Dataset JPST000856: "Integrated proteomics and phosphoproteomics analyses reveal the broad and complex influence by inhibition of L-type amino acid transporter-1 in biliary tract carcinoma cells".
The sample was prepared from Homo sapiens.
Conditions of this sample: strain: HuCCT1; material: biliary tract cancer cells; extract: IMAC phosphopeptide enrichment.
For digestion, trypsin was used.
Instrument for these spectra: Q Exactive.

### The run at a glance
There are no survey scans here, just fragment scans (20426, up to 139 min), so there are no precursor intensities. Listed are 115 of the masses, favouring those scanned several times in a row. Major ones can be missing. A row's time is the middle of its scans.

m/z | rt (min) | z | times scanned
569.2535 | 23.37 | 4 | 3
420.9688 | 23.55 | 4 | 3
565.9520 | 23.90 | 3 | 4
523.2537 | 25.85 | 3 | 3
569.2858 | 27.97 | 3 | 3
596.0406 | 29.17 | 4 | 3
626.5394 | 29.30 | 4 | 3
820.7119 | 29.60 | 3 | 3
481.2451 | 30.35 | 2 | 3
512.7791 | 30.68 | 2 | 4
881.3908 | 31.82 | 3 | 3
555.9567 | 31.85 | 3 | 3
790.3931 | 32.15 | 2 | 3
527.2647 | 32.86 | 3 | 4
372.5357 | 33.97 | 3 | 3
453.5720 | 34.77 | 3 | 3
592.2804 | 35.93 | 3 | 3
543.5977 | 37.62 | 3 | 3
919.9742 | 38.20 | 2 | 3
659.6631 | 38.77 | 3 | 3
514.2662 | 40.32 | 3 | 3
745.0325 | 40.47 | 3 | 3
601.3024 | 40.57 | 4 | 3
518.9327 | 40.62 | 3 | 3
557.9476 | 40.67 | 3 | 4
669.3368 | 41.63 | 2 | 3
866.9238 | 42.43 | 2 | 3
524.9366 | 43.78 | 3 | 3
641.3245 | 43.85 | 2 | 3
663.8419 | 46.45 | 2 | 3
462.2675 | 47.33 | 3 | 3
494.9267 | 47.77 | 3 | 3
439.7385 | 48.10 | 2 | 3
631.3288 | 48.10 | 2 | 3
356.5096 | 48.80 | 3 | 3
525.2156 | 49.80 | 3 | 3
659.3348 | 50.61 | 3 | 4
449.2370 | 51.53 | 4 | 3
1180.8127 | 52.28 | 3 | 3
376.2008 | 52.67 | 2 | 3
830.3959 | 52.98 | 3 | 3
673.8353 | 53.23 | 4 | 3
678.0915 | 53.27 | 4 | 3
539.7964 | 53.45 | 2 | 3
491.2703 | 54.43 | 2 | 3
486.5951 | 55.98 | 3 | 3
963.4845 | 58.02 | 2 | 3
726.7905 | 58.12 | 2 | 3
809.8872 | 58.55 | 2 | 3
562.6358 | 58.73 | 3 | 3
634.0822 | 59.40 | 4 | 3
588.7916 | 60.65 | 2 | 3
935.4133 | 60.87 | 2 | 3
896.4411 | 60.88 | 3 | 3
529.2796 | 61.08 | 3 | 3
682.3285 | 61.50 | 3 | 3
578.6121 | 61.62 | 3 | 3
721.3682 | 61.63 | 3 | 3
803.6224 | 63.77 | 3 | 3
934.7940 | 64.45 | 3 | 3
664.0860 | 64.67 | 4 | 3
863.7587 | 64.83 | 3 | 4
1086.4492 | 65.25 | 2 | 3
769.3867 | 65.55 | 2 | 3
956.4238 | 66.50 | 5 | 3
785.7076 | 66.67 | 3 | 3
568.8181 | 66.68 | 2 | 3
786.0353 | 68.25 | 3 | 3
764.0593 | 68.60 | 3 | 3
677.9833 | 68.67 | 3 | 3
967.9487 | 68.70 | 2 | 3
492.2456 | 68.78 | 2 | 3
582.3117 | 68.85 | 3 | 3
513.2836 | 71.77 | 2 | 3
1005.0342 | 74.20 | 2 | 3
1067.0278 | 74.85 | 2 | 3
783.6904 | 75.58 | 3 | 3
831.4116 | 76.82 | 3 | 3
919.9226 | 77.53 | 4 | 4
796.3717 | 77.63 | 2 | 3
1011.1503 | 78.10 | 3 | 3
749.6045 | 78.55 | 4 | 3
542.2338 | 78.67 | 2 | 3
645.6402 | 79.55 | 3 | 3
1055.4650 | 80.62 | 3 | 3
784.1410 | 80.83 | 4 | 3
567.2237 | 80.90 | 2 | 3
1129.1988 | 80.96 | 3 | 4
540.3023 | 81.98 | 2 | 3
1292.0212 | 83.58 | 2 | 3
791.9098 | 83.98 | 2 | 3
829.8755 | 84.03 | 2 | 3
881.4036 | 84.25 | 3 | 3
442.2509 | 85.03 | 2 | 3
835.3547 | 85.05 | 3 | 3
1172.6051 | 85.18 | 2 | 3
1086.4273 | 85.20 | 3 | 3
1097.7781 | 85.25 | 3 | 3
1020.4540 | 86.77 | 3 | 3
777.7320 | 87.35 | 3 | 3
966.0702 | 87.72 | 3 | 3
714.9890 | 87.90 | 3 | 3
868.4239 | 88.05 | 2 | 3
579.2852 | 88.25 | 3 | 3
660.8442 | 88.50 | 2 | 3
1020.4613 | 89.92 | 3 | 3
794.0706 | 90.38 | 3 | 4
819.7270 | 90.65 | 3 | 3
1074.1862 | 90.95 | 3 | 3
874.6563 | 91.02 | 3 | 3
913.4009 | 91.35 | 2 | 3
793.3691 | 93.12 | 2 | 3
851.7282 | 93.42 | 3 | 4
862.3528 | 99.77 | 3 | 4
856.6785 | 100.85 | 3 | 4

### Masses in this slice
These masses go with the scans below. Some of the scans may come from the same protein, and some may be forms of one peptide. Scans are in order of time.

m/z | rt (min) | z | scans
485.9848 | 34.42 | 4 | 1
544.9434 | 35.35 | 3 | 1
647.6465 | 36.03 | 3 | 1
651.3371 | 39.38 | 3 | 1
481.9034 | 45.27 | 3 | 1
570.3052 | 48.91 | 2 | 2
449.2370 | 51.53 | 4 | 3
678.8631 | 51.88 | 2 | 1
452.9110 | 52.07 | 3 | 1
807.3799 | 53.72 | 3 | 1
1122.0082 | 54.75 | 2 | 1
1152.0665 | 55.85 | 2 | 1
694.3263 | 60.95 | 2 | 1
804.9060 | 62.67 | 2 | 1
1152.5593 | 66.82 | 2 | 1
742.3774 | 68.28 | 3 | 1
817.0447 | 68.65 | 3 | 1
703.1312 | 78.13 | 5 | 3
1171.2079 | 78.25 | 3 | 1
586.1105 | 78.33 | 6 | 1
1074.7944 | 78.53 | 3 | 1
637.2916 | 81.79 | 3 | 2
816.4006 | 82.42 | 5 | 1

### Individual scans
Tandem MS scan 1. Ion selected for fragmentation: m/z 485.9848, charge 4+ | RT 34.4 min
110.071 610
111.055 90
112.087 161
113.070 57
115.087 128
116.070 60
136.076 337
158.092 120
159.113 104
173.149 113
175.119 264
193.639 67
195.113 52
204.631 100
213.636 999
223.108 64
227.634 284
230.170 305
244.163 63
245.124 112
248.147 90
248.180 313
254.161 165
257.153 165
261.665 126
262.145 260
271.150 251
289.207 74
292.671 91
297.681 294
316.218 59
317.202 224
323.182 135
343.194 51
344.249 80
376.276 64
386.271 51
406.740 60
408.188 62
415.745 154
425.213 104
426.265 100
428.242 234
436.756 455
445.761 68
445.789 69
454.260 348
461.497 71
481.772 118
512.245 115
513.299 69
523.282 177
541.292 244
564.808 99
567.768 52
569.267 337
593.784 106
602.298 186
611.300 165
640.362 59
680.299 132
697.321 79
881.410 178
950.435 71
Candidates: {"(tmt)-SHSVPRS(ph)PSQGSYSR": "high, 99%"}
Protein: Pleckstrin homology domain-containing family A member 6 (PLEKHA6, Q9Y2H5)
Fragment assignments:
- 110.07: immonium H
- 112.09: immonium R-NH3
- 136.08: immonium Y
- 158.09: y1-NH3
- 175.12: y1
- 227.63: b2++
- 230.17: tag ion
- 245.12: y2-NH3
- 254.16: internal PR
- 262.15: b3-H2O++
- 271.15: b3++
- 289.21: a1
- 317.20: b1
- 408.19: y3-NH3
- 425.21: y3
- 426.27: a2
- 454.26: b2
- 481.77: b7-H3PO4++
- 512.25: y4
- 513.30: a3
- 523.28: b3-H2O
- 541.29: b3
- 569.27: y5
- 602.30: y11-H3PO4++
- 640.36: b4
- 680.30: y6-NH3
- 697.32: y6
- 881.41: y8
- 950.44: y9-H3PO4

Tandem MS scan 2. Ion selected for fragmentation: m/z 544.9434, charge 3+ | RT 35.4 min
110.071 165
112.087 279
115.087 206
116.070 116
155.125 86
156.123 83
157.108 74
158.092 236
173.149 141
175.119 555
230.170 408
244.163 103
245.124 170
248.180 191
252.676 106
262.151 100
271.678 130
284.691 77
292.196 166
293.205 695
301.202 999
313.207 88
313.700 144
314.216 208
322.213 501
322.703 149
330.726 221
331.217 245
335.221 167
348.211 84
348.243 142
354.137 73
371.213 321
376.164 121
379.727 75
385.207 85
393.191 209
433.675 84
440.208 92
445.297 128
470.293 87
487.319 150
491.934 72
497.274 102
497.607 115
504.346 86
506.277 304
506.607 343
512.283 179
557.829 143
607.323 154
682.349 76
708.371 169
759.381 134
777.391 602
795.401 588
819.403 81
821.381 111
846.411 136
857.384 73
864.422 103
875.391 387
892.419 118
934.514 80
Candidates: {"(tmt)-TRRN(deam)S(ph)TTIMSR": "fairly high, 90%"}
Protein: PABIR family member 2 (PABIR2, Q7Z309)
Fragment assignments:
- 112.09: immonium R-NH3
- 157.11: y1-H2O
- 158.09: y1-NH3
- 175.12: y1
- 230.17: tag ion
- 244.16: b2++
- 245.12: y2-NH3
- 262.15: y2
- 313.21: b3-H2O++
- 313.70: b3-NH3++
- 322.21: b3++
- 331.22: b1
- 371.21: b4-NH3++
- 376.16: y3-NH3
- 379.73: b4++
- 393.19: y3
- 470.29: b2-NH3
- 487.32: b2
- 506.28: y4
- 512.28: parent-H3PO4+++
- 607.32: y5
- 708.37: y6
- 777.39: y7-H3PO4
- 892.42: y8-H3PO4

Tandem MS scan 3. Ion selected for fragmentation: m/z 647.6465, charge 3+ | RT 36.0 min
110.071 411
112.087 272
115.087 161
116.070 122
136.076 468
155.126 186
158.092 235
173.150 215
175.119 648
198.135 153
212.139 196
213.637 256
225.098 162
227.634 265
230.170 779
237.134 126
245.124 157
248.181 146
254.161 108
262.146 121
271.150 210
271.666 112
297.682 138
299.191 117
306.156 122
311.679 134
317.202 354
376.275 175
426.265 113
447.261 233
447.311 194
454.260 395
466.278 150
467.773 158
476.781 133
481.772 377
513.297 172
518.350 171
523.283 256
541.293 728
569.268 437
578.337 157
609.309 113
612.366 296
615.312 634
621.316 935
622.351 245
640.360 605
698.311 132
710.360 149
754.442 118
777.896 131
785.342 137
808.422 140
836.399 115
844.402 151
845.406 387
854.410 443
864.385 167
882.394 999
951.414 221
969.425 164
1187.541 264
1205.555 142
The same neutral mass as scan 1, at another charge, but 2 min later. The peaks in common include that scan's b1, b2, b2++, b3, b3++, b4, y1 and y5.
Candidates: {"(tmt)-SHSVPRS(ph)PSQGSYSR": "fairly high, 95%"}
Protein: Pleckstrin homology domain-containing family A member 6 (PLEKHA6, Q9Y2H5)
Fragment assignments:
- 110.07: immonium H
- 112.09: immonium R-NH3
- 136.08: immonium Y
- 158.09: y1-NH3
- 175.12: y1
- 227.63: b2++
- 230.17: tag ion
- 245.12: y2-NH3
- 262.15: b3-H2O++
- 271.15: b3++
- 311.68: b4-H2O++
- 317.20: b1
- 426.27: a2
- 447.26: b6++
- 454.26: b2
- 481.77: b7-H3PO4++
- 513.30: a3
- 523.28: b3-H2O
- 541.29: b3
- 569.27: y5
- 612.37: a4
- 622.35: b4-H2O
- 640.36: b4
- 864.39: y8-NH3

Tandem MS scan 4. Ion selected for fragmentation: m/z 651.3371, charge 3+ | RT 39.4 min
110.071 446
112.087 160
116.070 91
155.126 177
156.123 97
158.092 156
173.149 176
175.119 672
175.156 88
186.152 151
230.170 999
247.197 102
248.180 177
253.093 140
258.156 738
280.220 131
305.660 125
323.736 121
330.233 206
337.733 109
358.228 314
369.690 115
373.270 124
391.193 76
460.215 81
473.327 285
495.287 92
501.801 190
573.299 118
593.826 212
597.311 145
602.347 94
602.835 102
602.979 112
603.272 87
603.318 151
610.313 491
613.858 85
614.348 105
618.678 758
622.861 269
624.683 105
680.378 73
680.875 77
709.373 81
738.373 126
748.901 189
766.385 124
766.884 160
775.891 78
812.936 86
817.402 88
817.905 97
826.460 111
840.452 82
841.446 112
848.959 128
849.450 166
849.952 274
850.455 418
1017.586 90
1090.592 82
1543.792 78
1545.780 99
Candidates: {"(tmt)-QHDQVSK(tmt)IS(ph)SER": "fairly high, 90%"}
Protein: Ankycorbin (RAI14, Q9P0K7)
Fragment assignments:
- 110.07: immonium H
- 112.09: immonium R-NH3
- 158.09: y1-NH3
- 175.12: y1
- 230.17: tag ion
- 305.66: b3++
- 330.23: a1
- 358.23: b1
- 369.69: b4++
- 391.19: y3
- 460.22: y4-H3PO4
- 495.29: b2
- 573.30: y5-H3PO4
- 610.31: b3
- 618.68: parent-H3PO4+++
- 622.86: y9-H3PO4++
- 680.38: y10-H3PO4++
- 680.88: y10-H3PO4++ M+1
- 738.37: b4
- 748.90: y11-H3PO4++
- 840.45: b11-H3PO4++
- 1017.59: y7-H3PO4
- 1543.79: b9-H2O

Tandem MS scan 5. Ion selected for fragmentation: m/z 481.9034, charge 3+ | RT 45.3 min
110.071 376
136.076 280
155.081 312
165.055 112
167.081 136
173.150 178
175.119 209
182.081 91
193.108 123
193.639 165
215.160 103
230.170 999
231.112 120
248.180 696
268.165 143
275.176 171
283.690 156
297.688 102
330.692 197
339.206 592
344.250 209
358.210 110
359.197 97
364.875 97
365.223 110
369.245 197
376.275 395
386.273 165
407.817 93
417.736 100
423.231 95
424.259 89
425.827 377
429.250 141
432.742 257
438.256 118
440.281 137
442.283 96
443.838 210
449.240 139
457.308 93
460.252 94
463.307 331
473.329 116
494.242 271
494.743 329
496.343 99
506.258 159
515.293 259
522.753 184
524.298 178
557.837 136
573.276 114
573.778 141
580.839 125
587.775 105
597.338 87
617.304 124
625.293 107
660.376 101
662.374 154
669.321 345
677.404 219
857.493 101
Candidates: none found

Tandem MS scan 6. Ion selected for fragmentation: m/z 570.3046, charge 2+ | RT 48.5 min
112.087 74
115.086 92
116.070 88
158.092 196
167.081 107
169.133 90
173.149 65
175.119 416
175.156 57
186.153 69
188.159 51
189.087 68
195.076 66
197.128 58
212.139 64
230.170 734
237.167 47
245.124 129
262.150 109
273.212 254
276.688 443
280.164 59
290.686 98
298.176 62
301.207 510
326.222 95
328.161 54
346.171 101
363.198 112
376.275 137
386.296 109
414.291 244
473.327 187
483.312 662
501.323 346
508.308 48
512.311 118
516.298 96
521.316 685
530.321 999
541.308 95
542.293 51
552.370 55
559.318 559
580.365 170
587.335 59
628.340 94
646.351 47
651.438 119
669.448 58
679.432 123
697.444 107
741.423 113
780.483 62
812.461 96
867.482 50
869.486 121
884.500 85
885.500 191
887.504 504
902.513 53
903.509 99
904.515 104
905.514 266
Candidates: {"(tmt)-ALS(ph)PVTSR": "high, 99%"}
Protein: E1A-binding protein p400 (EP400, Q96L91)
Fragment assignments:
- 112.09: immonium R-NH3
- 158.09: y1-NH3
- 169.13: internal PV-CO
- 175.12: y1
- 189.09: internal TS
- 197.13: internal PV
- 230.17: tag ion
- 245.12: y2-NH3
- 262.15: y2
- 273.21: a1
- 280.16: y5++
- 298.18: internal PVT
- 301.21: b1
- 346.17: y3-NH3
- 363.20: y3
- 386.30: a2
- 414.29: b2
- 483.31: b3-H3PO4
- 521.32: parent-H3PO4++
- 541.31: y5-H2O
- 542.29: y5-NH3
- 559.32: y5
- 580.37: b4-H3PO4
- 628.34: y6-H3PO4
- 679.43: b5-H3PO4
- 741.42: y7-H3PO4
- 780.48: b6-H3PO4

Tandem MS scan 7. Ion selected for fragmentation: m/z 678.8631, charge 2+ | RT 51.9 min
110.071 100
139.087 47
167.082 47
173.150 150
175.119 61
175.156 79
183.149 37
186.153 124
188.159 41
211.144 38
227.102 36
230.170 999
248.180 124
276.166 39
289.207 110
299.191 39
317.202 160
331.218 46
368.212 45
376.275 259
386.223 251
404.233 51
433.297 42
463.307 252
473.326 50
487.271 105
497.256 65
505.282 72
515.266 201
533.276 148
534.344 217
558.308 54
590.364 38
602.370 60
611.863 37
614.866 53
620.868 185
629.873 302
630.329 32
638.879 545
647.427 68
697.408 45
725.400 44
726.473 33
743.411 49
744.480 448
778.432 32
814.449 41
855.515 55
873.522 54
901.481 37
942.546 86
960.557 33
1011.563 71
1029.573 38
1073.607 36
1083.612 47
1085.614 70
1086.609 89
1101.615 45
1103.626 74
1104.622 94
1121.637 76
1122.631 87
Candidates: {"(tmt)-TS(ph)DPLASK(tmt)": "high, 98%"}
Protein: Glutamine and serine-rich protein 1 (QSER1, Q2KHR3)
Fragment assignments:
- 230.17: tag ion
- 331.22: b1
- 376.28: y1
- 463.31: y2
- 515.27: b3-H3PO4
- 534.34: y3
- 629.87: parent-H3PO4++
- 647.43: y4
- 725.40: b5-H3PO4
- 726.47: y5-H2O
- 744.48: y5

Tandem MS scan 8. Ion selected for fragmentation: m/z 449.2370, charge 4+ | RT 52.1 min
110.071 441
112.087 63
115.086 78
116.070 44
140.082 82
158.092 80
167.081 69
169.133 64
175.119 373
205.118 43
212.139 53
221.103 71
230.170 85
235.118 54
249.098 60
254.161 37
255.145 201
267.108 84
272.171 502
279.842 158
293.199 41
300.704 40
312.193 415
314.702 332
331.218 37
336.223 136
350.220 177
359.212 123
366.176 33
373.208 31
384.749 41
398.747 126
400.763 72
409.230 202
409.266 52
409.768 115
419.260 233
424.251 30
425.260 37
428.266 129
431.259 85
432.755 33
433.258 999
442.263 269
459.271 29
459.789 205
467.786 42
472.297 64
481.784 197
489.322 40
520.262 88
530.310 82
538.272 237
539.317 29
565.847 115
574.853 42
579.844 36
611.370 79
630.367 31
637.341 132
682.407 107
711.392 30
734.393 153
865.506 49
Candidates: {"(tmt)-ELRAPS(ph)PPVEHPR": "high, 99%"}
Protein: Proline and serine-rich protein 2 (PROSER2, Q86WR7)
Fragment assignments:
- 110.07: immonium H
- 112.09: immonium R-NH3
- 158.09: y1-NH3
- 175.12: y1
- 205.12: y3++
- 230.17: tag ion
- 235.12: internal HP
- 249.10: internal EH-H2O
- 254.16: y2-H2O
- 255.15: y2-NH3
- 267.11: internal EH
- 272.17: y2
- 314.70: b3++
- 331.22: a1
- 350.22: b4++
- 359.21: b1
- 366.18: internal VEH
- 398.75: b5++
- 409.23: y3
- 433.26: b6-H3PO4++
- 472.30: b2
- 481.78: b7-H3PO4++
- 520.26: y4-H2O
- 530.31: b8-H3PO4++
- 538.27: y4
- 579.84: b9-H3PO4++
- 611.37: b3-NH3
- 637.34: y5
- 682.41: b4-NH3
- 734.39: y6
- 865.51: b6-H3PO4

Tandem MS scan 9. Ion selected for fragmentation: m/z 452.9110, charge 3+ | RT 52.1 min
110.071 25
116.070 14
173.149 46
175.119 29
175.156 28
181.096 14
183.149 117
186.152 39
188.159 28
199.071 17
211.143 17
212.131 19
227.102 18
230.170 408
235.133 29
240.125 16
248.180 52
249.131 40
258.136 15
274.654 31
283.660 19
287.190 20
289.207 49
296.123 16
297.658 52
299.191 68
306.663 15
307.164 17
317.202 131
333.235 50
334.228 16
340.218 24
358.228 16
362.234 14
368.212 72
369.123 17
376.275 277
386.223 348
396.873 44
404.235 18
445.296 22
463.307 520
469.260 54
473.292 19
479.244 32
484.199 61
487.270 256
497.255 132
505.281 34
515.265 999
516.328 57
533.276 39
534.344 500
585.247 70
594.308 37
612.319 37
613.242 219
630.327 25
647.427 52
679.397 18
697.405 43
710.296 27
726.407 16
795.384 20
The same neutral mass as scan 7, at another charge and at about the same time. The peaks in common include scan 7's y1, y2, y3 and y4.
Candidates: {"(tmt)-TS(ph)DPLASK(tmt)": "medium, 75%", "(tmt)-T(ph)SDPLASK(tmt)": "very low, 25%"}
The site of the modification is ambiguous.
Protein: Glutamine and serine-rich protein 1 (QSER1, Q2KHR3)
Fragment assignments for the leading candidate:
- 183.15: internal PL-CO
- 211.14: internal PL
- 230.17: tag ion
- 376.28: y1
- 445.30: y2-H2O
- 463.31: y2
- 515.27: b3-H3PO4
- 516.33: y3-H2O
- 534.34: y3
- 585.25: a3
- 612.32: b4-H3PO4
- 613.24: b3
- 647.43: y4
- 710.30: b4

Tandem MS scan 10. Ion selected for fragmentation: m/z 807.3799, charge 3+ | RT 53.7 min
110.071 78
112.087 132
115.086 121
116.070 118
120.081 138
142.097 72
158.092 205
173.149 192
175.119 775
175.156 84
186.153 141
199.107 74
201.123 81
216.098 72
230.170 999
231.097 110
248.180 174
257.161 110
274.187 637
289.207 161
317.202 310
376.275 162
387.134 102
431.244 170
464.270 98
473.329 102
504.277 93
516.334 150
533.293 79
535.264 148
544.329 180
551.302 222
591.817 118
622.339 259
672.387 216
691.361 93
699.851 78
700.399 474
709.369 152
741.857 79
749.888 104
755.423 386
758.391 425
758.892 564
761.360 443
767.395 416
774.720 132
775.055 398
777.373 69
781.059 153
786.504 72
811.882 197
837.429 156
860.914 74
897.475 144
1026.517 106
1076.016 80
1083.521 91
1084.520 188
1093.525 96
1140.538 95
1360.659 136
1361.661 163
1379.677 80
Candidates: {"(tmt)-SFSASQSTDREGAS(ph)PVTEVR": "high, 99%"}
Protein: Zinc finger and BTB domain-containing protein 21 (ZBTB21, Q9ULJ3)
Fragment assignments:
- 112.09: immonium R-NH3
- 120.08: immonium F
- 158.09: y1-NH3
- 175.12: y1
- 230.17: tag ion
- 257.16: y2-NH3
- 274.19: y2
- 289.21: a1
- 317.20: b1
- 464.27: b2
- 504.28: y4
- 533.29: b3-H2O
- 551.30: b3
- 591.82: y11-H3PO4++
- 622.34: b4
- 691.36: b5-H2O
- 699.85: y13-H3PO4++
- 700.40: y6
- 709.37: b5
- 741.86: b12++
- 774.72: parent-H3PO4+++
- 777.37: b13++
- 811.88: b14-H3PO4++
- 837.43: b6
- 897.48: y9-H3PO4
- 1026.52: y10-H3PO4
- 1140.54: b9

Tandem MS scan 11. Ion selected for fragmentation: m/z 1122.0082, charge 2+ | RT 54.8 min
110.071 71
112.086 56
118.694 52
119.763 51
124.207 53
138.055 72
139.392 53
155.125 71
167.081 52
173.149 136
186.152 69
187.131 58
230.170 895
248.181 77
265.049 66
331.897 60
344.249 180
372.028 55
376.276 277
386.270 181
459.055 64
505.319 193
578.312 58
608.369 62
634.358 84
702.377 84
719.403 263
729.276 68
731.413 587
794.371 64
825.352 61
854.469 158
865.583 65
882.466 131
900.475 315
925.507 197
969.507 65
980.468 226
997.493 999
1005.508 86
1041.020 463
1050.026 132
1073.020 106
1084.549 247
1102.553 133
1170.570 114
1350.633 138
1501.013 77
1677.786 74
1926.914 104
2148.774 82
Candidates: {"(tmt)-RFGEYN(deam)S(ph)NM(ox)SPEEK(tmt)": "fairly high, 85%"}
Protein: Nucleolar protein 14 (NOP14, P78316)
Fragment assignments:
- 112.09: immonium R-NH3
- 230.17: tag ion
- 376.28: y1
- 386.27: b1
- 505.32: y2
- 634.36: y3
- 702.38: b4-NH3
- 719.40: b4
- 731.41: y4
- 854.47: a5
- 882.47: b5
- 980.47: b6-NH3
- 997.49: b6
- 1073.02: parent-H3PO4++

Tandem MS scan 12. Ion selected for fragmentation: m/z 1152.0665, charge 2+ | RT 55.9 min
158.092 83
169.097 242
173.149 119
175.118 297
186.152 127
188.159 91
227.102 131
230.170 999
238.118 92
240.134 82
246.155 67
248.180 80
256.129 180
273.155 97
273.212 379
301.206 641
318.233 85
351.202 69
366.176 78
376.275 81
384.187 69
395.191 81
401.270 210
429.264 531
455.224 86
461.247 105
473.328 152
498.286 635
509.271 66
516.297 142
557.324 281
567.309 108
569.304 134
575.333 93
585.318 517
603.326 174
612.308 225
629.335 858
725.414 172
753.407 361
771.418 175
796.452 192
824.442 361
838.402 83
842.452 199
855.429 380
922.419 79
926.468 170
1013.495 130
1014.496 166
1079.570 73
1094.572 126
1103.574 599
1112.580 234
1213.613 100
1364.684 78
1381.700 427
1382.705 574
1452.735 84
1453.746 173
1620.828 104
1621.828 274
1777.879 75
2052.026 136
Candidates: {"(tmt)-AQSS(ph)PAAPASLSAPEPASQAR": "fairly high, 95%"}
Protein: Histone deacetylase 7 (HDAC7, Q8WUI4)
Fragment assignments:
- 158.09: y1-NH3
- 169.10: internal PA
- 175.12: y1
- 227.10: internal PE
- 230.17: tag ion
- 238.12: internal PAS-H2O
- 240.13: internal PAA
- 246.16: y2
- 256.13: internal PAS
- 273.21: a1
- 301.21: b1
- 384.19: internal PASQ
- 395.19: internal APEP
- 401.27: a2
- 429.26: b2
- 455.22: internal PASQA
- 461.25: y4
- 498.29: b3-H2O
- 516.30: b3
- 585.32: b4-H3PO4
- 612.31: y6-NH3
- 629.34: y6
- 753.41: b6-H3PO4
- 824.44: b7-H3PO4
- 838.40: y8-NH3
- 855.43: y8
- 922.42: b7
- 926.47: y9
- 1013.50: y10
- 1079.57: b10-H3PO4
- 1213.61: y12
- 1364.68: y14-NH3
- 1381.70: y14
- 1382.71: y14 M+1
- 1452.74: y15
- 1620.83: y17

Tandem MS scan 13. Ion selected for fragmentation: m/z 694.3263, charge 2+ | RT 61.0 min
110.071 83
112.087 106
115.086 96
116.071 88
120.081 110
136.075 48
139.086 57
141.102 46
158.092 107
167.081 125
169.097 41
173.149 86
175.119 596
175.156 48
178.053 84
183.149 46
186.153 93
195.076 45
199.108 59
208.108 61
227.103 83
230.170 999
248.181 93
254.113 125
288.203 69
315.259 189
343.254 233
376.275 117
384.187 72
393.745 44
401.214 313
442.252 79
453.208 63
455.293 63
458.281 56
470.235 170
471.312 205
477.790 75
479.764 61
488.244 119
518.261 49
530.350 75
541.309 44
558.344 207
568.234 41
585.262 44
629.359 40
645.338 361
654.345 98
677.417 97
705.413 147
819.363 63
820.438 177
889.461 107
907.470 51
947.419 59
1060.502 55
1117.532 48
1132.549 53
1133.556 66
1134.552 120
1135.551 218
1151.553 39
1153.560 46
Candidates: {"(tmt)-LQSFDS(ph)PER": "high, 99%"}
Protein: RNA-binding protein 6 (RBM6, P78332)
Fragment assignments:
- 112.09: immonium R-NH3
- 120.08: immonium F
- 158.09: y1-NH3
- 175.12: y1
- 199.11: internal PE-CO
- 227.10: internal PE
- 230.17: tag ion
- 315.26: a1
- 343.25: b1
- 384.19: y3-NH3
- 401.21: y3
- 470.24: y4-H3PO4
- 471.31: b2
- 530.35: a3
- 558.34: b3
- 585.26: y5-H3PO4
- 645.34: parent-H3PO4++
- 677.42: a4
- 705.41: b4
- 819.36: y7-H3PO4
- 820.44: b5
- 889.46: b6-H3PO4
- 947.42: y8-H3PO4

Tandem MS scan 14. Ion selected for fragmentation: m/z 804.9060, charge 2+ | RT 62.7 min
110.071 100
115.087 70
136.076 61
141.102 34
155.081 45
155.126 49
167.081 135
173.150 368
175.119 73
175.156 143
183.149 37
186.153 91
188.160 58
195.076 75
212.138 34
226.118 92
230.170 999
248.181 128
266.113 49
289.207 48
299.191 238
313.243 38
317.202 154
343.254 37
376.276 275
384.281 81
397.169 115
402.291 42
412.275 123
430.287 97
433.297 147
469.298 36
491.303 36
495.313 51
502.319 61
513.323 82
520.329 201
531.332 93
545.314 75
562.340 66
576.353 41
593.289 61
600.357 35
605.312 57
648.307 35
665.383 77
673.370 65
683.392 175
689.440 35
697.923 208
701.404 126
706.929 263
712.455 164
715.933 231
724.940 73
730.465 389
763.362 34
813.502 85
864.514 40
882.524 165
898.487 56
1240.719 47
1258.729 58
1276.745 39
Candidates: {"(tmt)-SITS(ph)T(ph)PLSGK(tmt)": "medium, 80%", "(tmt)-S(ph)ITST(ph)PLSGK(tmt)": "very low, 10%", "(tmt)-SIT(ph)ST(ph)PLSGK(tmt)": "very low, 5%"}
The site of the modification is ambiguous.
Protein: Ankycorbin (RAI14, Q9P0K7)
Fragment assignments for the leading candidate:
- 230.17: tag ion
- 289.21: a1
- 317.20: b1
- 376.28: y1
- 402.29: a2
- 412.28: b2-H2O
- 430.29: b2
- 433.30: y2
- 502.32: y3-H2O
- 513.32: b3-H2O
- 520.33: y3
- 531.33: b3
- 600.36: b4-H3PO4
- 712.46: y5-H2O
- 730.47: y5
- 813.50: y6-H3PO4

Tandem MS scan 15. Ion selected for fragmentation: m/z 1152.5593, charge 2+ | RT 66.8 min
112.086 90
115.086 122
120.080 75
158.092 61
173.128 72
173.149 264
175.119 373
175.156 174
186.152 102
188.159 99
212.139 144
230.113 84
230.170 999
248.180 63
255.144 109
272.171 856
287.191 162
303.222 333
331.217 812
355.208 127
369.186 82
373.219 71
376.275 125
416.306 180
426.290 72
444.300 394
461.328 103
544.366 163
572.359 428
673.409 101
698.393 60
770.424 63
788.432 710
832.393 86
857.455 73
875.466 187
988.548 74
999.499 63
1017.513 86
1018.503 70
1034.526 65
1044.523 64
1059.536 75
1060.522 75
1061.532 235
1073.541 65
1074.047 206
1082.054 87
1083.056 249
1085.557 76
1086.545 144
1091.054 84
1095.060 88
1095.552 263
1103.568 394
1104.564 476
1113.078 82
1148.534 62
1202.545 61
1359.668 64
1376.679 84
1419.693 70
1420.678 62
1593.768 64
Candidates: {"(tmt)-TLQTDSIDS(ph)FETQRTPR": "medium, 70%", "(tmt)-TLQTDSIDSFETQRT(ph)PR": "very low, 20%", "(tmt)-TLQTDSIDSFET(ph)QRTPR": "very low, 5%"}
The site of the modification is ambiguous.
Protein: Retinoblastoma-associated protein (RB1, P06400)
Fragment assignments for the leading candidate:
- 112.09: immonium R-NH3
- 120.08: immonium F
- 158.09: y1-NH3
- 175.12: y1
- 230.11: internal QT
- 230.17: tag ion
- 255.14: y2-NH3
- 272.17: y2
- 303.22: a1
- 331.22: b1
- 355.21: y3-H2O
- 373.22: y3
- 416.31: a2
- 426.29: b2-H2O
- 444.30: b2
- 544.37: a3
- 572.36: b3
- 673.41: b4
- 770.42: b5-H2O
- 788.43: b5
- 857.46: b6-H2O
- 875.47: b6
- 988.55: b7
- 1017.51: y8-NH3
- 1034.53: y8
- 1085.56: b8-H2O
- 1086.55: b8-NH3
- 1103.57: b8
- 1104.56: b8 M+1

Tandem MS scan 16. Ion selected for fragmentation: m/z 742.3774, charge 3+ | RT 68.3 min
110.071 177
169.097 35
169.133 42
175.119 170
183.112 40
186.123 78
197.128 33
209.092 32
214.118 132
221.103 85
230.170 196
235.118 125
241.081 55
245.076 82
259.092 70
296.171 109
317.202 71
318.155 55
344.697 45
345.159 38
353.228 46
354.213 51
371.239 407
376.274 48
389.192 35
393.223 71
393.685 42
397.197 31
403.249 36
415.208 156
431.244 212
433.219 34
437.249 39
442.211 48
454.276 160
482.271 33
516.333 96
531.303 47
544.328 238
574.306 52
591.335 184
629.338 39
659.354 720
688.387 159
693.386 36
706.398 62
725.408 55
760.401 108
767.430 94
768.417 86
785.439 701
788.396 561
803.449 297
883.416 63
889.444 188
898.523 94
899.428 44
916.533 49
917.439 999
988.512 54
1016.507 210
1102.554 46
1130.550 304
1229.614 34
Candidates: {"(tmt)-SNLDEEVNVIPPHT(ph)PVR": "high, 99%"}
Protein: Retinoblastoma-associated protein (RB1, P06400)
Fragment assignments:
- 110.07: immonium H
- 169.13: internal PV-CO
- 175.12: y1
- 186.12: y3++
- 197.13: internal PV
- 214.12: internal VN
- 230.17: tag ion
- 235.12: internal PH
- 241.08: internal EE-H2O
- 245.08: internal DE
- 259.09: internal EE
- 296.17: y5-H3PO4++
- 317.20: b1
- 344.70: y6-H3PO4++
- 345.16: y5++
- 353.23: y3-H2O
- 354.21: y3-NH3
- 371.24: y3
- 393.22: y7-H3PO4++
- 393.69: y6++
- 403.25: a2
- 431.24: b2
- 442.21: y7++
- 454.28: y4-H3PO4
- 516.33: a3
- 544.33: b3
- 591.34: y5-H3PO4
- 659.35: b4
- 688.39: y6-H3PO4
- 760.40: a5
- 785.44: y7-H3PO4
- 788.40: b5
- 883.42: y7
- 889.44: a6
- 898.52: y8-H3PO4
- 899.43: b6-H2O
- 917.44: b6
- 988.51: a7
- 1016.51: b7
- 1102.55: a8
- 1130.55: b8
- 1229.61: b9

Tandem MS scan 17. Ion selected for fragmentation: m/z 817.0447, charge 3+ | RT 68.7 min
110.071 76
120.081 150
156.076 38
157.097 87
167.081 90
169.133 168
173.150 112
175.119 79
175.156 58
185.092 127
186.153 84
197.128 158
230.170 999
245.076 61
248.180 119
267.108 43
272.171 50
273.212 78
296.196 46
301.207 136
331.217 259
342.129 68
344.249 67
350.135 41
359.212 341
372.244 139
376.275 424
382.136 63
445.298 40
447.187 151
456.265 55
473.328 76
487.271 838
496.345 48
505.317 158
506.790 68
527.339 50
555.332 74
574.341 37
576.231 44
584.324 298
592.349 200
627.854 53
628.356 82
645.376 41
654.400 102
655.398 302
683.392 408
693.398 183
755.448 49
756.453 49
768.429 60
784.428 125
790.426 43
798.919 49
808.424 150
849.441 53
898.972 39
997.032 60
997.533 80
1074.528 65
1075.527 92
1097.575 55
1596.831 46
Candidates: {"(tmt)-AADPVPS(ph)FDESSQDTSEK(tmt) with an M+1 precursor": "low, 55%", "(tmt)-AADPVPSFDES(ph)SQDTSEK(tmt) with an M+1 precursor": "very low, 20%", "(tmt)-AADPVPSFDESS(ph)QDTSEK(tmt) with an M+1 precursor": "very low, 15%"}
The site of the modification is ambiguous.
Protein: ATPase family AAA domain-containing protein 5 (ATAD5, Q96QE3)
Fragment assignments for the leading candidate:
- 120.08: immonium F
- 230.17: tag ion
- 273.21: a1
- 301.21: b1
- 344.25: a2
- 372.24: b2
- 376.28: y1
- 487.27: b3
- 505.32: y2
- 574.34: y3-H2O
- 584.32: b4
- 592.35: y3
- 655.40: a5
- 683.39: b5
- 693.40: y4
- 808.42: y5

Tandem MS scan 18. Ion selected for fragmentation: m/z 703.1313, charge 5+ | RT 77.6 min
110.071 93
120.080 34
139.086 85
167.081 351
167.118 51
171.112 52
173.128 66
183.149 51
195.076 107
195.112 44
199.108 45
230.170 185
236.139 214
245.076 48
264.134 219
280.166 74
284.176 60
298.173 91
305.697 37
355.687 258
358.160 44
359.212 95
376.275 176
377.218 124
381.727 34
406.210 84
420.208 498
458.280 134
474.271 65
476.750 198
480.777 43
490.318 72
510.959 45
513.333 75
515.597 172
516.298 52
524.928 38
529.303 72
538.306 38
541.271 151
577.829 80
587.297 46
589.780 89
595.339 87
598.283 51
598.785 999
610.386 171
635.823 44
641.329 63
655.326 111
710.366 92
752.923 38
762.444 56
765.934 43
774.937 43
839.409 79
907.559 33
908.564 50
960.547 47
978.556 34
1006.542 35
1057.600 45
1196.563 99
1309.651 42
Candidates: {"(tmt)-EVHDELEDLPS(ph)PPPPLS(ph)PPPTTS(ph)PHK(tmt)": "medium, 70%", "(tmt)-EVHDELEDLPS(ph)PPPPLS(ph)PPPT(ph)TSPHK(tmt)": "very low, 15%", "(tmt)-EVHDELEDLPS(ph)PPPPLS(ph)PPPTT(ph)SPHK(tmt)": "very low, 15%"}
The site of the modification is ambiguous.
Protein: Gephyrin (GPHN, Q9NQX3)
Fragment assignments for the leading candidate:
- 110.07: immonium H
- 167.12: internal PP-CO
- 171.11: internal PT-CO
- 195.11: internal PP
- 199.11: internal PT
- 230.17: tag ion
- 245.08: internal DE
- 298.17: b3++
- 305.70: y3++
- 355.69: b4++
- 358.16: internal DEL
- 359.21: b1
- 376.28: y1
- 420.21: b5++
- 458.28: b2
- 476.75: b6++
- 513.33: y2
- 538.31: y8-H3PO4++
- 541.27: b7++
- 587.30: y8++
- 589.78: b8-H2O++
- 595.34: b3
- 598.79: b8++
- 610.39: y3
- 635.82: y9++
- 655.33: b9++
- 710.37: b4
- 839.41: b5
- 978.56: y7-H3PO4
- 1196.56: b8
- 1309.65: b9

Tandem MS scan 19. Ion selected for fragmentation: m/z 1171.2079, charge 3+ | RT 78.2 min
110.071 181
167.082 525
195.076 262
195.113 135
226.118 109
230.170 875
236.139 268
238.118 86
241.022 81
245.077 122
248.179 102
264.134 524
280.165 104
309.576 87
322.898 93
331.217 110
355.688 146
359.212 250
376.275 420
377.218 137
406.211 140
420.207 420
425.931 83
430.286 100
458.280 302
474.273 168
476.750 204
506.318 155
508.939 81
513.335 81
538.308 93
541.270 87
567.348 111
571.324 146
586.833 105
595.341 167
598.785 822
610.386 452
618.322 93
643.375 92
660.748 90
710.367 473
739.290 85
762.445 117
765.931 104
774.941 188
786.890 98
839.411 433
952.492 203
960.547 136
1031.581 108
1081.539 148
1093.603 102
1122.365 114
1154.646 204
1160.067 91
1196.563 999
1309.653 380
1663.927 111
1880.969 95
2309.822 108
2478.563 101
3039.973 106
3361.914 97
Candidates: {"(tmt)-EVHDELEDLPS(ph)PPPPLS(ph)PPPTTS(ph)PHK(tmt)": "medium, 80%", "(tmt)-EVHDELEDLPS(ph)PPPPLS(ph)PPPT(ph)TSPHK(tmt)": "very low, 5%", "(tmt)-EVHDELEDLPS(ph)PPPPLS(ph)PPPTT(ph)SPHK(tmt)": "very low, 5%"}
The site of the modification is ambiguous.
Protein: Gephyrin (GPHN, Q9NQX3)
Fragment assignments for the leading candidate:
- 110.07: immonium H
- 195.11: internal PP
- 230.17: tag ion
- 245.08: internal DE
- 331.22: a1
- 355.69: b4++
- 359.21: b1
- 376.28: y1
- 420.21: b5++
- 430.29: a2
- 458.28: b2
- 476.75: b6++
- 513.34: y2
- 538.31: y8-H3PO4++
- 541.27: b7++
- 567.35: a3
- 586.83: y9-H3PO4++
- 595.34: b3
- 598.79: b8++
- 610.39: y3
- 710.37: b4
- 786.89: b12-H3PO4++
- 839.41: b5
- 952.49: b6
- 1081.54: b7
- 1196.56: b8
- 1309.65: b9

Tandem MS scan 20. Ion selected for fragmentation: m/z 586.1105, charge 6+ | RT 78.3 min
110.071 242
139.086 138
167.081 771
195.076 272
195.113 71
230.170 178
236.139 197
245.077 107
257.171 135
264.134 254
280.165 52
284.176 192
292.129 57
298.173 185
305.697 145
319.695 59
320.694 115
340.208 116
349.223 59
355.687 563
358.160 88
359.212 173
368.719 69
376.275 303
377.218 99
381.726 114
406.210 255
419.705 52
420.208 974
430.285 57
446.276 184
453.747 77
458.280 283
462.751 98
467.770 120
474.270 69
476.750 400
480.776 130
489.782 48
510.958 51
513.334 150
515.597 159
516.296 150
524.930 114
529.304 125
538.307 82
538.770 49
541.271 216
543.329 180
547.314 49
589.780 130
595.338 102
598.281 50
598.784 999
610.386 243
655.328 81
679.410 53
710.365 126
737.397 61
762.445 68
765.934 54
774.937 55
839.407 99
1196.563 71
Candidates: {"(tmt)-EVHDELEDLPS(ph)PPPPLS(ph)PPPTTS(ph)PHK(tmt)": "high, 98%"}
Protein: Gephyrin (GPHN, Q9NQX3)
Fragment assignments:
- 110.07: immonium H
- 195.11: internal PP
- 230.17: tag ion
- 245.08: internal DE
- 257.17: y2++
- 298.17: b3++
- 305.70: y3++
- 340.21: y4-H3PO4++
- 355.69: b4++
- 358.16: internal DEL
- 359.21: b1
- 376.28: y1
- 420.21: b5++
- 430.29: a2
- 458.28: b2
- 476.75: b6++
- 489.78: y7-H3PO4++
- 513.33: y2
- 538.31: y8-H3PO4++
- 538.77: y7++
- 541.27: b7++
- 589.78: b8-H2O++
- 595.34: b3
- 598.78: b8++
- 610.39: y3
- 655.33: b9++
- 679.41: y4-H3PO4
- 710.37: b4
- 839.41: b5
- 1196.56: b8

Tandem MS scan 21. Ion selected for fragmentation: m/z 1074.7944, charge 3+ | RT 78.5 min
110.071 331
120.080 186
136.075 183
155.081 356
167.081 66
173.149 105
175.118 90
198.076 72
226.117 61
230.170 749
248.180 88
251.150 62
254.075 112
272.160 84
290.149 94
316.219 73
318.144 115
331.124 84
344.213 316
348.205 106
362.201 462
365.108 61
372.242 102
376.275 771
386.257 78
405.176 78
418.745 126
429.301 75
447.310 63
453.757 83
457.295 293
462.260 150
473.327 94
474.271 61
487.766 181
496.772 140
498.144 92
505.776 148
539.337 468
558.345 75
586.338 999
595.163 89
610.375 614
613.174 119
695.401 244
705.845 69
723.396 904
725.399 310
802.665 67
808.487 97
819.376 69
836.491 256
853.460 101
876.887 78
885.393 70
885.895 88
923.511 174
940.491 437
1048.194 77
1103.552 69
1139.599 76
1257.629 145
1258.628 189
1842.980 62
Candidates: {"(tmt)-NLEHLSS(ph)FSS(ph)DEDDPGYSQDAYK(tmt)": "low, 40%", "(tmt)-NLEHLSS(ph)FS(ph)SDEDDPGYSQDAYK(tmt)": "very low, 35%", "(tmt)-NLEHLSSFS(ph)S(ph)DEDDPGYSQDAYK(tmt)": "very low, 20%"}
The site of the modification is ambiguous.
Protein: Glutamine and serine-rich protein 1 (QSER1, Q2KHR3)
Fragment assignments for the leading candidate:
- 110.07: immonium H
- 120.08: immonium F
- 136.08: immonium Y
- 155.08: internal PG
- 230.17: tag ion
- 251.15: internal HL
- 316.22: a1
- 318.14: internal PGY
- 331.12: internal SQD
- 344.21: b1
- 362.20: b4++
- 376.28: y1
- 405.18: internal PGYS
- 418.75: b5++
- 429.30: a2
- 457.30: b2
- 462.26: b6++
- 496.77: b7-H3PO4++
- 539.34: y2
- 558.35: a3
- 586.34: b3
- 610.38: y3
- 695.40: a4
- 723.40: b4
- 725.40: y4
- 853.46: y5
- 923.51: b6
- 940.49: y6
- 1103.55: y7
- 1139.60: b8-H3PO4
- 1257.63: y9
- 1258.63: y9 M+1

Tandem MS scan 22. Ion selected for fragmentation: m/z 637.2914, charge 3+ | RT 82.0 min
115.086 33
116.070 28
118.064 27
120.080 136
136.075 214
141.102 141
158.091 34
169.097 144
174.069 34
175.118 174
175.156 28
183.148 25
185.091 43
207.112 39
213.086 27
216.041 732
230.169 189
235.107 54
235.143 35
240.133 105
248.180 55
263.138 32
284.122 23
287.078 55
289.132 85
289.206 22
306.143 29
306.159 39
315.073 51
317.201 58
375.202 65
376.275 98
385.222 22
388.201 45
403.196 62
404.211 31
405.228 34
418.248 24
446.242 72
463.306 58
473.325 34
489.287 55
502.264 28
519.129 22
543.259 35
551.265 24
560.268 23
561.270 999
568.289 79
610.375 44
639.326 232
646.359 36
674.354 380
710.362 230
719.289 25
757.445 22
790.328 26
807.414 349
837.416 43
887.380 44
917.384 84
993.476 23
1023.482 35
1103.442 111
Candidates: {"(tmt)-SEDIY(ph)ADPAAYVMR": "high, 99%"}
Protein: Pleckstrin homology domain-containing family A member 6 (PLEKHA6, Q9Y2H5)
Fragment assignments:
- 136.08: immonium Y
- 141.10: internal PA-CO
- 158.09: y1-NH3
- 169.10: internal PA
- 175.12: y1
- 185.09: internal DP-CO
- 207.11: internal AY-CO
- 213.09: internal DP
- 216.04: immonium Y(ph)
- 230.17: tag ion
- 235.11: internal AY
- 235.14: internal YV-CO
- 240.13: internal PAA
- 263.14: internal YV
- 284.12: internal ADP
- 287.08: internal Y(ph)A-CO
- 289.13: y2-NH3
- 289.21: a1
- 306.14: internal AAY
- 306.16: y2
- 315.07: internal Y(ph)A
- 317.20: b1
- 388.20: y3-NH3
- 403.20: internal PAAY
- 404.21: y7++
- 405.23: y3
- 418.25: a2
- 446.24: b2
- 502.26: internal PAAYV
- 543.26: b3-H2O
- 551.27: y4-NH3
- 561.27: b3
- 568.29: y4
- 639.33: y5
- 646.36: a4
- 674.35: b4
- 710.36: y6
- 807.41: y7
- 917.38: b5
- 993.48: y9
- 1103.44: b7

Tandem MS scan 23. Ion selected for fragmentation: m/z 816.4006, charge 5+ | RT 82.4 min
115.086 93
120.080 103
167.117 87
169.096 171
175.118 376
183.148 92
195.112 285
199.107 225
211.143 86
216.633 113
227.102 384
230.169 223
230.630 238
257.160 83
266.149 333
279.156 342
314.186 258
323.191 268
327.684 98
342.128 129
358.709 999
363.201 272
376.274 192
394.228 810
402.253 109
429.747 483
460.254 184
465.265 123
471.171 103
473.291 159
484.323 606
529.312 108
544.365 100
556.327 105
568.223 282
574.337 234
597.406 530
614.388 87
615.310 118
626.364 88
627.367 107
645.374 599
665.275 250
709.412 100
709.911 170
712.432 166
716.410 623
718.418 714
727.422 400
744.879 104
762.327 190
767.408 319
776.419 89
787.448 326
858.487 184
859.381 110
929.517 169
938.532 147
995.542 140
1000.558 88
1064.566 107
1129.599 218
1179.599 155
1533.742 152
Candidates: {"(tmt)-TAATAAAAAAEPPAPPPPPPPEEDPEQDS(ph)GPEDLPLVR": "high, 99%"}
Protein: Retinoblastoma-associated protein (RB1, P06400)
Fragment assignments:
- 175.12: y1
- 230.17: tag ion
- 257.16: y2-NH3
- 266.15: internal PPA
- 342.13: internal EDP
- 363.20: internal PPAP
- 402.25: b2
- 460.25: internal PPAPP
- 471.17: internal PEED
- 473.29: b3
- 484.32: y4
- 556.33: b4-H2O
- 568.22: internal PPEED
- 574.34: b4
- 597.41: y5
- 615.31: internal PPPPPE
- 627.37: b5-H2O
- 645.37: b5
- 665.28: internal PPPEED
- 712.43: y6
- 716.41: b6
- 787.45: b7
- 858.49: b8
- 929.52: b9
- 938.53: y8
- 995.54: y9
- 1000.56: b10
- 1064.57: y10-H3PO4
- 1129.60: b11
- 1179.60: y11-H3PO4
- 1533.74: y14-H3PO4

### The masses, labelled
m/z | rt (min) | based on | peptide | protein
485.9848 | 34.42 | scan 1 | (tmt)-SHSVPRS(ph)PSQGSYSR | PLEKHA6
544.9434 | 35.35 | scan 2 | (tmt)-TRRN(deam)S(ph)TTIMSR | PABIR2
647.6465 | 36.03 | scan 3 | (tmt)-SHSVPRS(ph)PSQGSYSR | PLEKHA6
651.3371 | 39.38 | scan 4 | (tmt)-QHDQVSK(tmt)IS(ph)SER | RAI14
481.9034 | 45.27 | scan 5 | no label | -
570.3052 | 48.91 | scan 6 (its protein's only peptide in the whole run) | (tmt)-ALS(ph)PVTSR | EP400 (rests on one peptide)
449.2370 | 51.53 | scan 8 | (tmt)-ELRAPS(ph)PPVEHPR | PROSER2
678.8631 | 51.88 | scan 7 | (tmt)-TS(ph)DPLASK(tmt) | QSER1
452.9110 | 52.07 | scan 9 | (tmt)-TS(ph)DPLASK(tmt) (site uncertain) | QSER1
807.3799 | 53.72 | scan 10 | (tmt)-SFSASQSTDREGAS(ph)PVTEVR | ZBTB21
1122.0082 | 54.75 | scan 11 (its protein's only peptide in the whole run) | (tmt)-RFGEYN(deam)S(ph)NM(ox)SPEEK(tmt) | NOP14 (rests on one peptide)
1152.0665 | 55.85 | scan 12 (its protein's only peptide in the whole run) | (tmt)-AQSS(ph)PAAPASLSAPEPASQAR | HDAC7 (rests on one peptide)
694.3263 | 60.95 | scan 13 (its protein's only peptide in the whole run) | (tmt)-LQSFDS(ph)PER | RBM6 (rests on one peptide)
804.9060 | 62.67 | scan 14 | (tmt)-SITS(ph)T(ph)PLSGK(tmt) (site uncertain) | RAI14
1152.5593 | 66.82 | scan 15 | (tmt)-TLQTDSIDS(ph)FETQRTPR (site uncertain) | RB1
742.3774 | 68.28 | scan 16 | (tmt)-SNLDEEVNVIPPHT(ph)PVR | RB1
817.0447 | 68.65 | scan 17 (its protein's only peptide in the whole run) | (tmt)-AADPVPS(ph)FDESSQDTSEK(tmt) with an M+1 precursor (site uncertain) | ATAD5 (rests on one peptide)
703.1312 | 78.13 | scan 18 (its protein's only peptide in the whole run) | (tmt)-EVHDELEDLPS(ph)PPPPLS(ph)PPPTTS(ph)PHK(tmt) (site uncertain) | GPHN (rests on one peptide)
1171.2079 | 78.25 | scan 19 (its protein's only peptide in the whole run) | (tmt)-EVHDELEDLPS(ph)PPPPLS(ph)PPPTTS(ph)PHK(tmt) (site uncertain) | GPHN (rests on one peptide)
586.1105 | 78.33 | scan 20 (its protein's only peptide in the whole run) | (tmt)-EVHDELEDLPS(ph)PPPPLS(ph)PPPTTS(ph)PHK(tmt) | GPHN (rests on one peptide)
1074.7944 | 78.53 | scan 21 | (tmt)-NLEHLSS(ph)FSS(ph)DEDDPGYSQDAYK(tmt) (site uncertain) | QSER1
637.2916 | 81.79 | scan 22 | (tmt)-SEDIY(ph)ADPAAYVMR | PLEKHA6
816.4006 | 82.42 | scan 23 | (tmt)-TAATAAAAAAEPPAPPPPPPPEEDPEQDS(ph)GPEDLPLVR | RB1

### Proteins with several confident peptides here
- Scans 1, 3 and 22: 2 peptides of Pleckstrin homology domain-containing family A member 6 (PLEKHA6, Q9Y2H5). These scans cover residues 453-467 and 488-501 of its 1048 residues.
- Scans 4 and 14: 2 peptides of Ankycorbin (RAI14, Q9P0K7). These scans cover residues 255-266 and 293-302 of its 980 residues.
- Scans 7, 9 and 21: 2 peptides of Glutamine and serine-rich protein 1 (QSER1, Q2KHR3). These scans cover residues 1222-1244 and 1467-1474 of its 1735 residues.
- Scans 15, 16 and 23: 3 peptides of Retinoblastoma-associated protein (RB1, P06400). These scans cover residues 9-46, 342-358 and 360-376 of its 928 residues.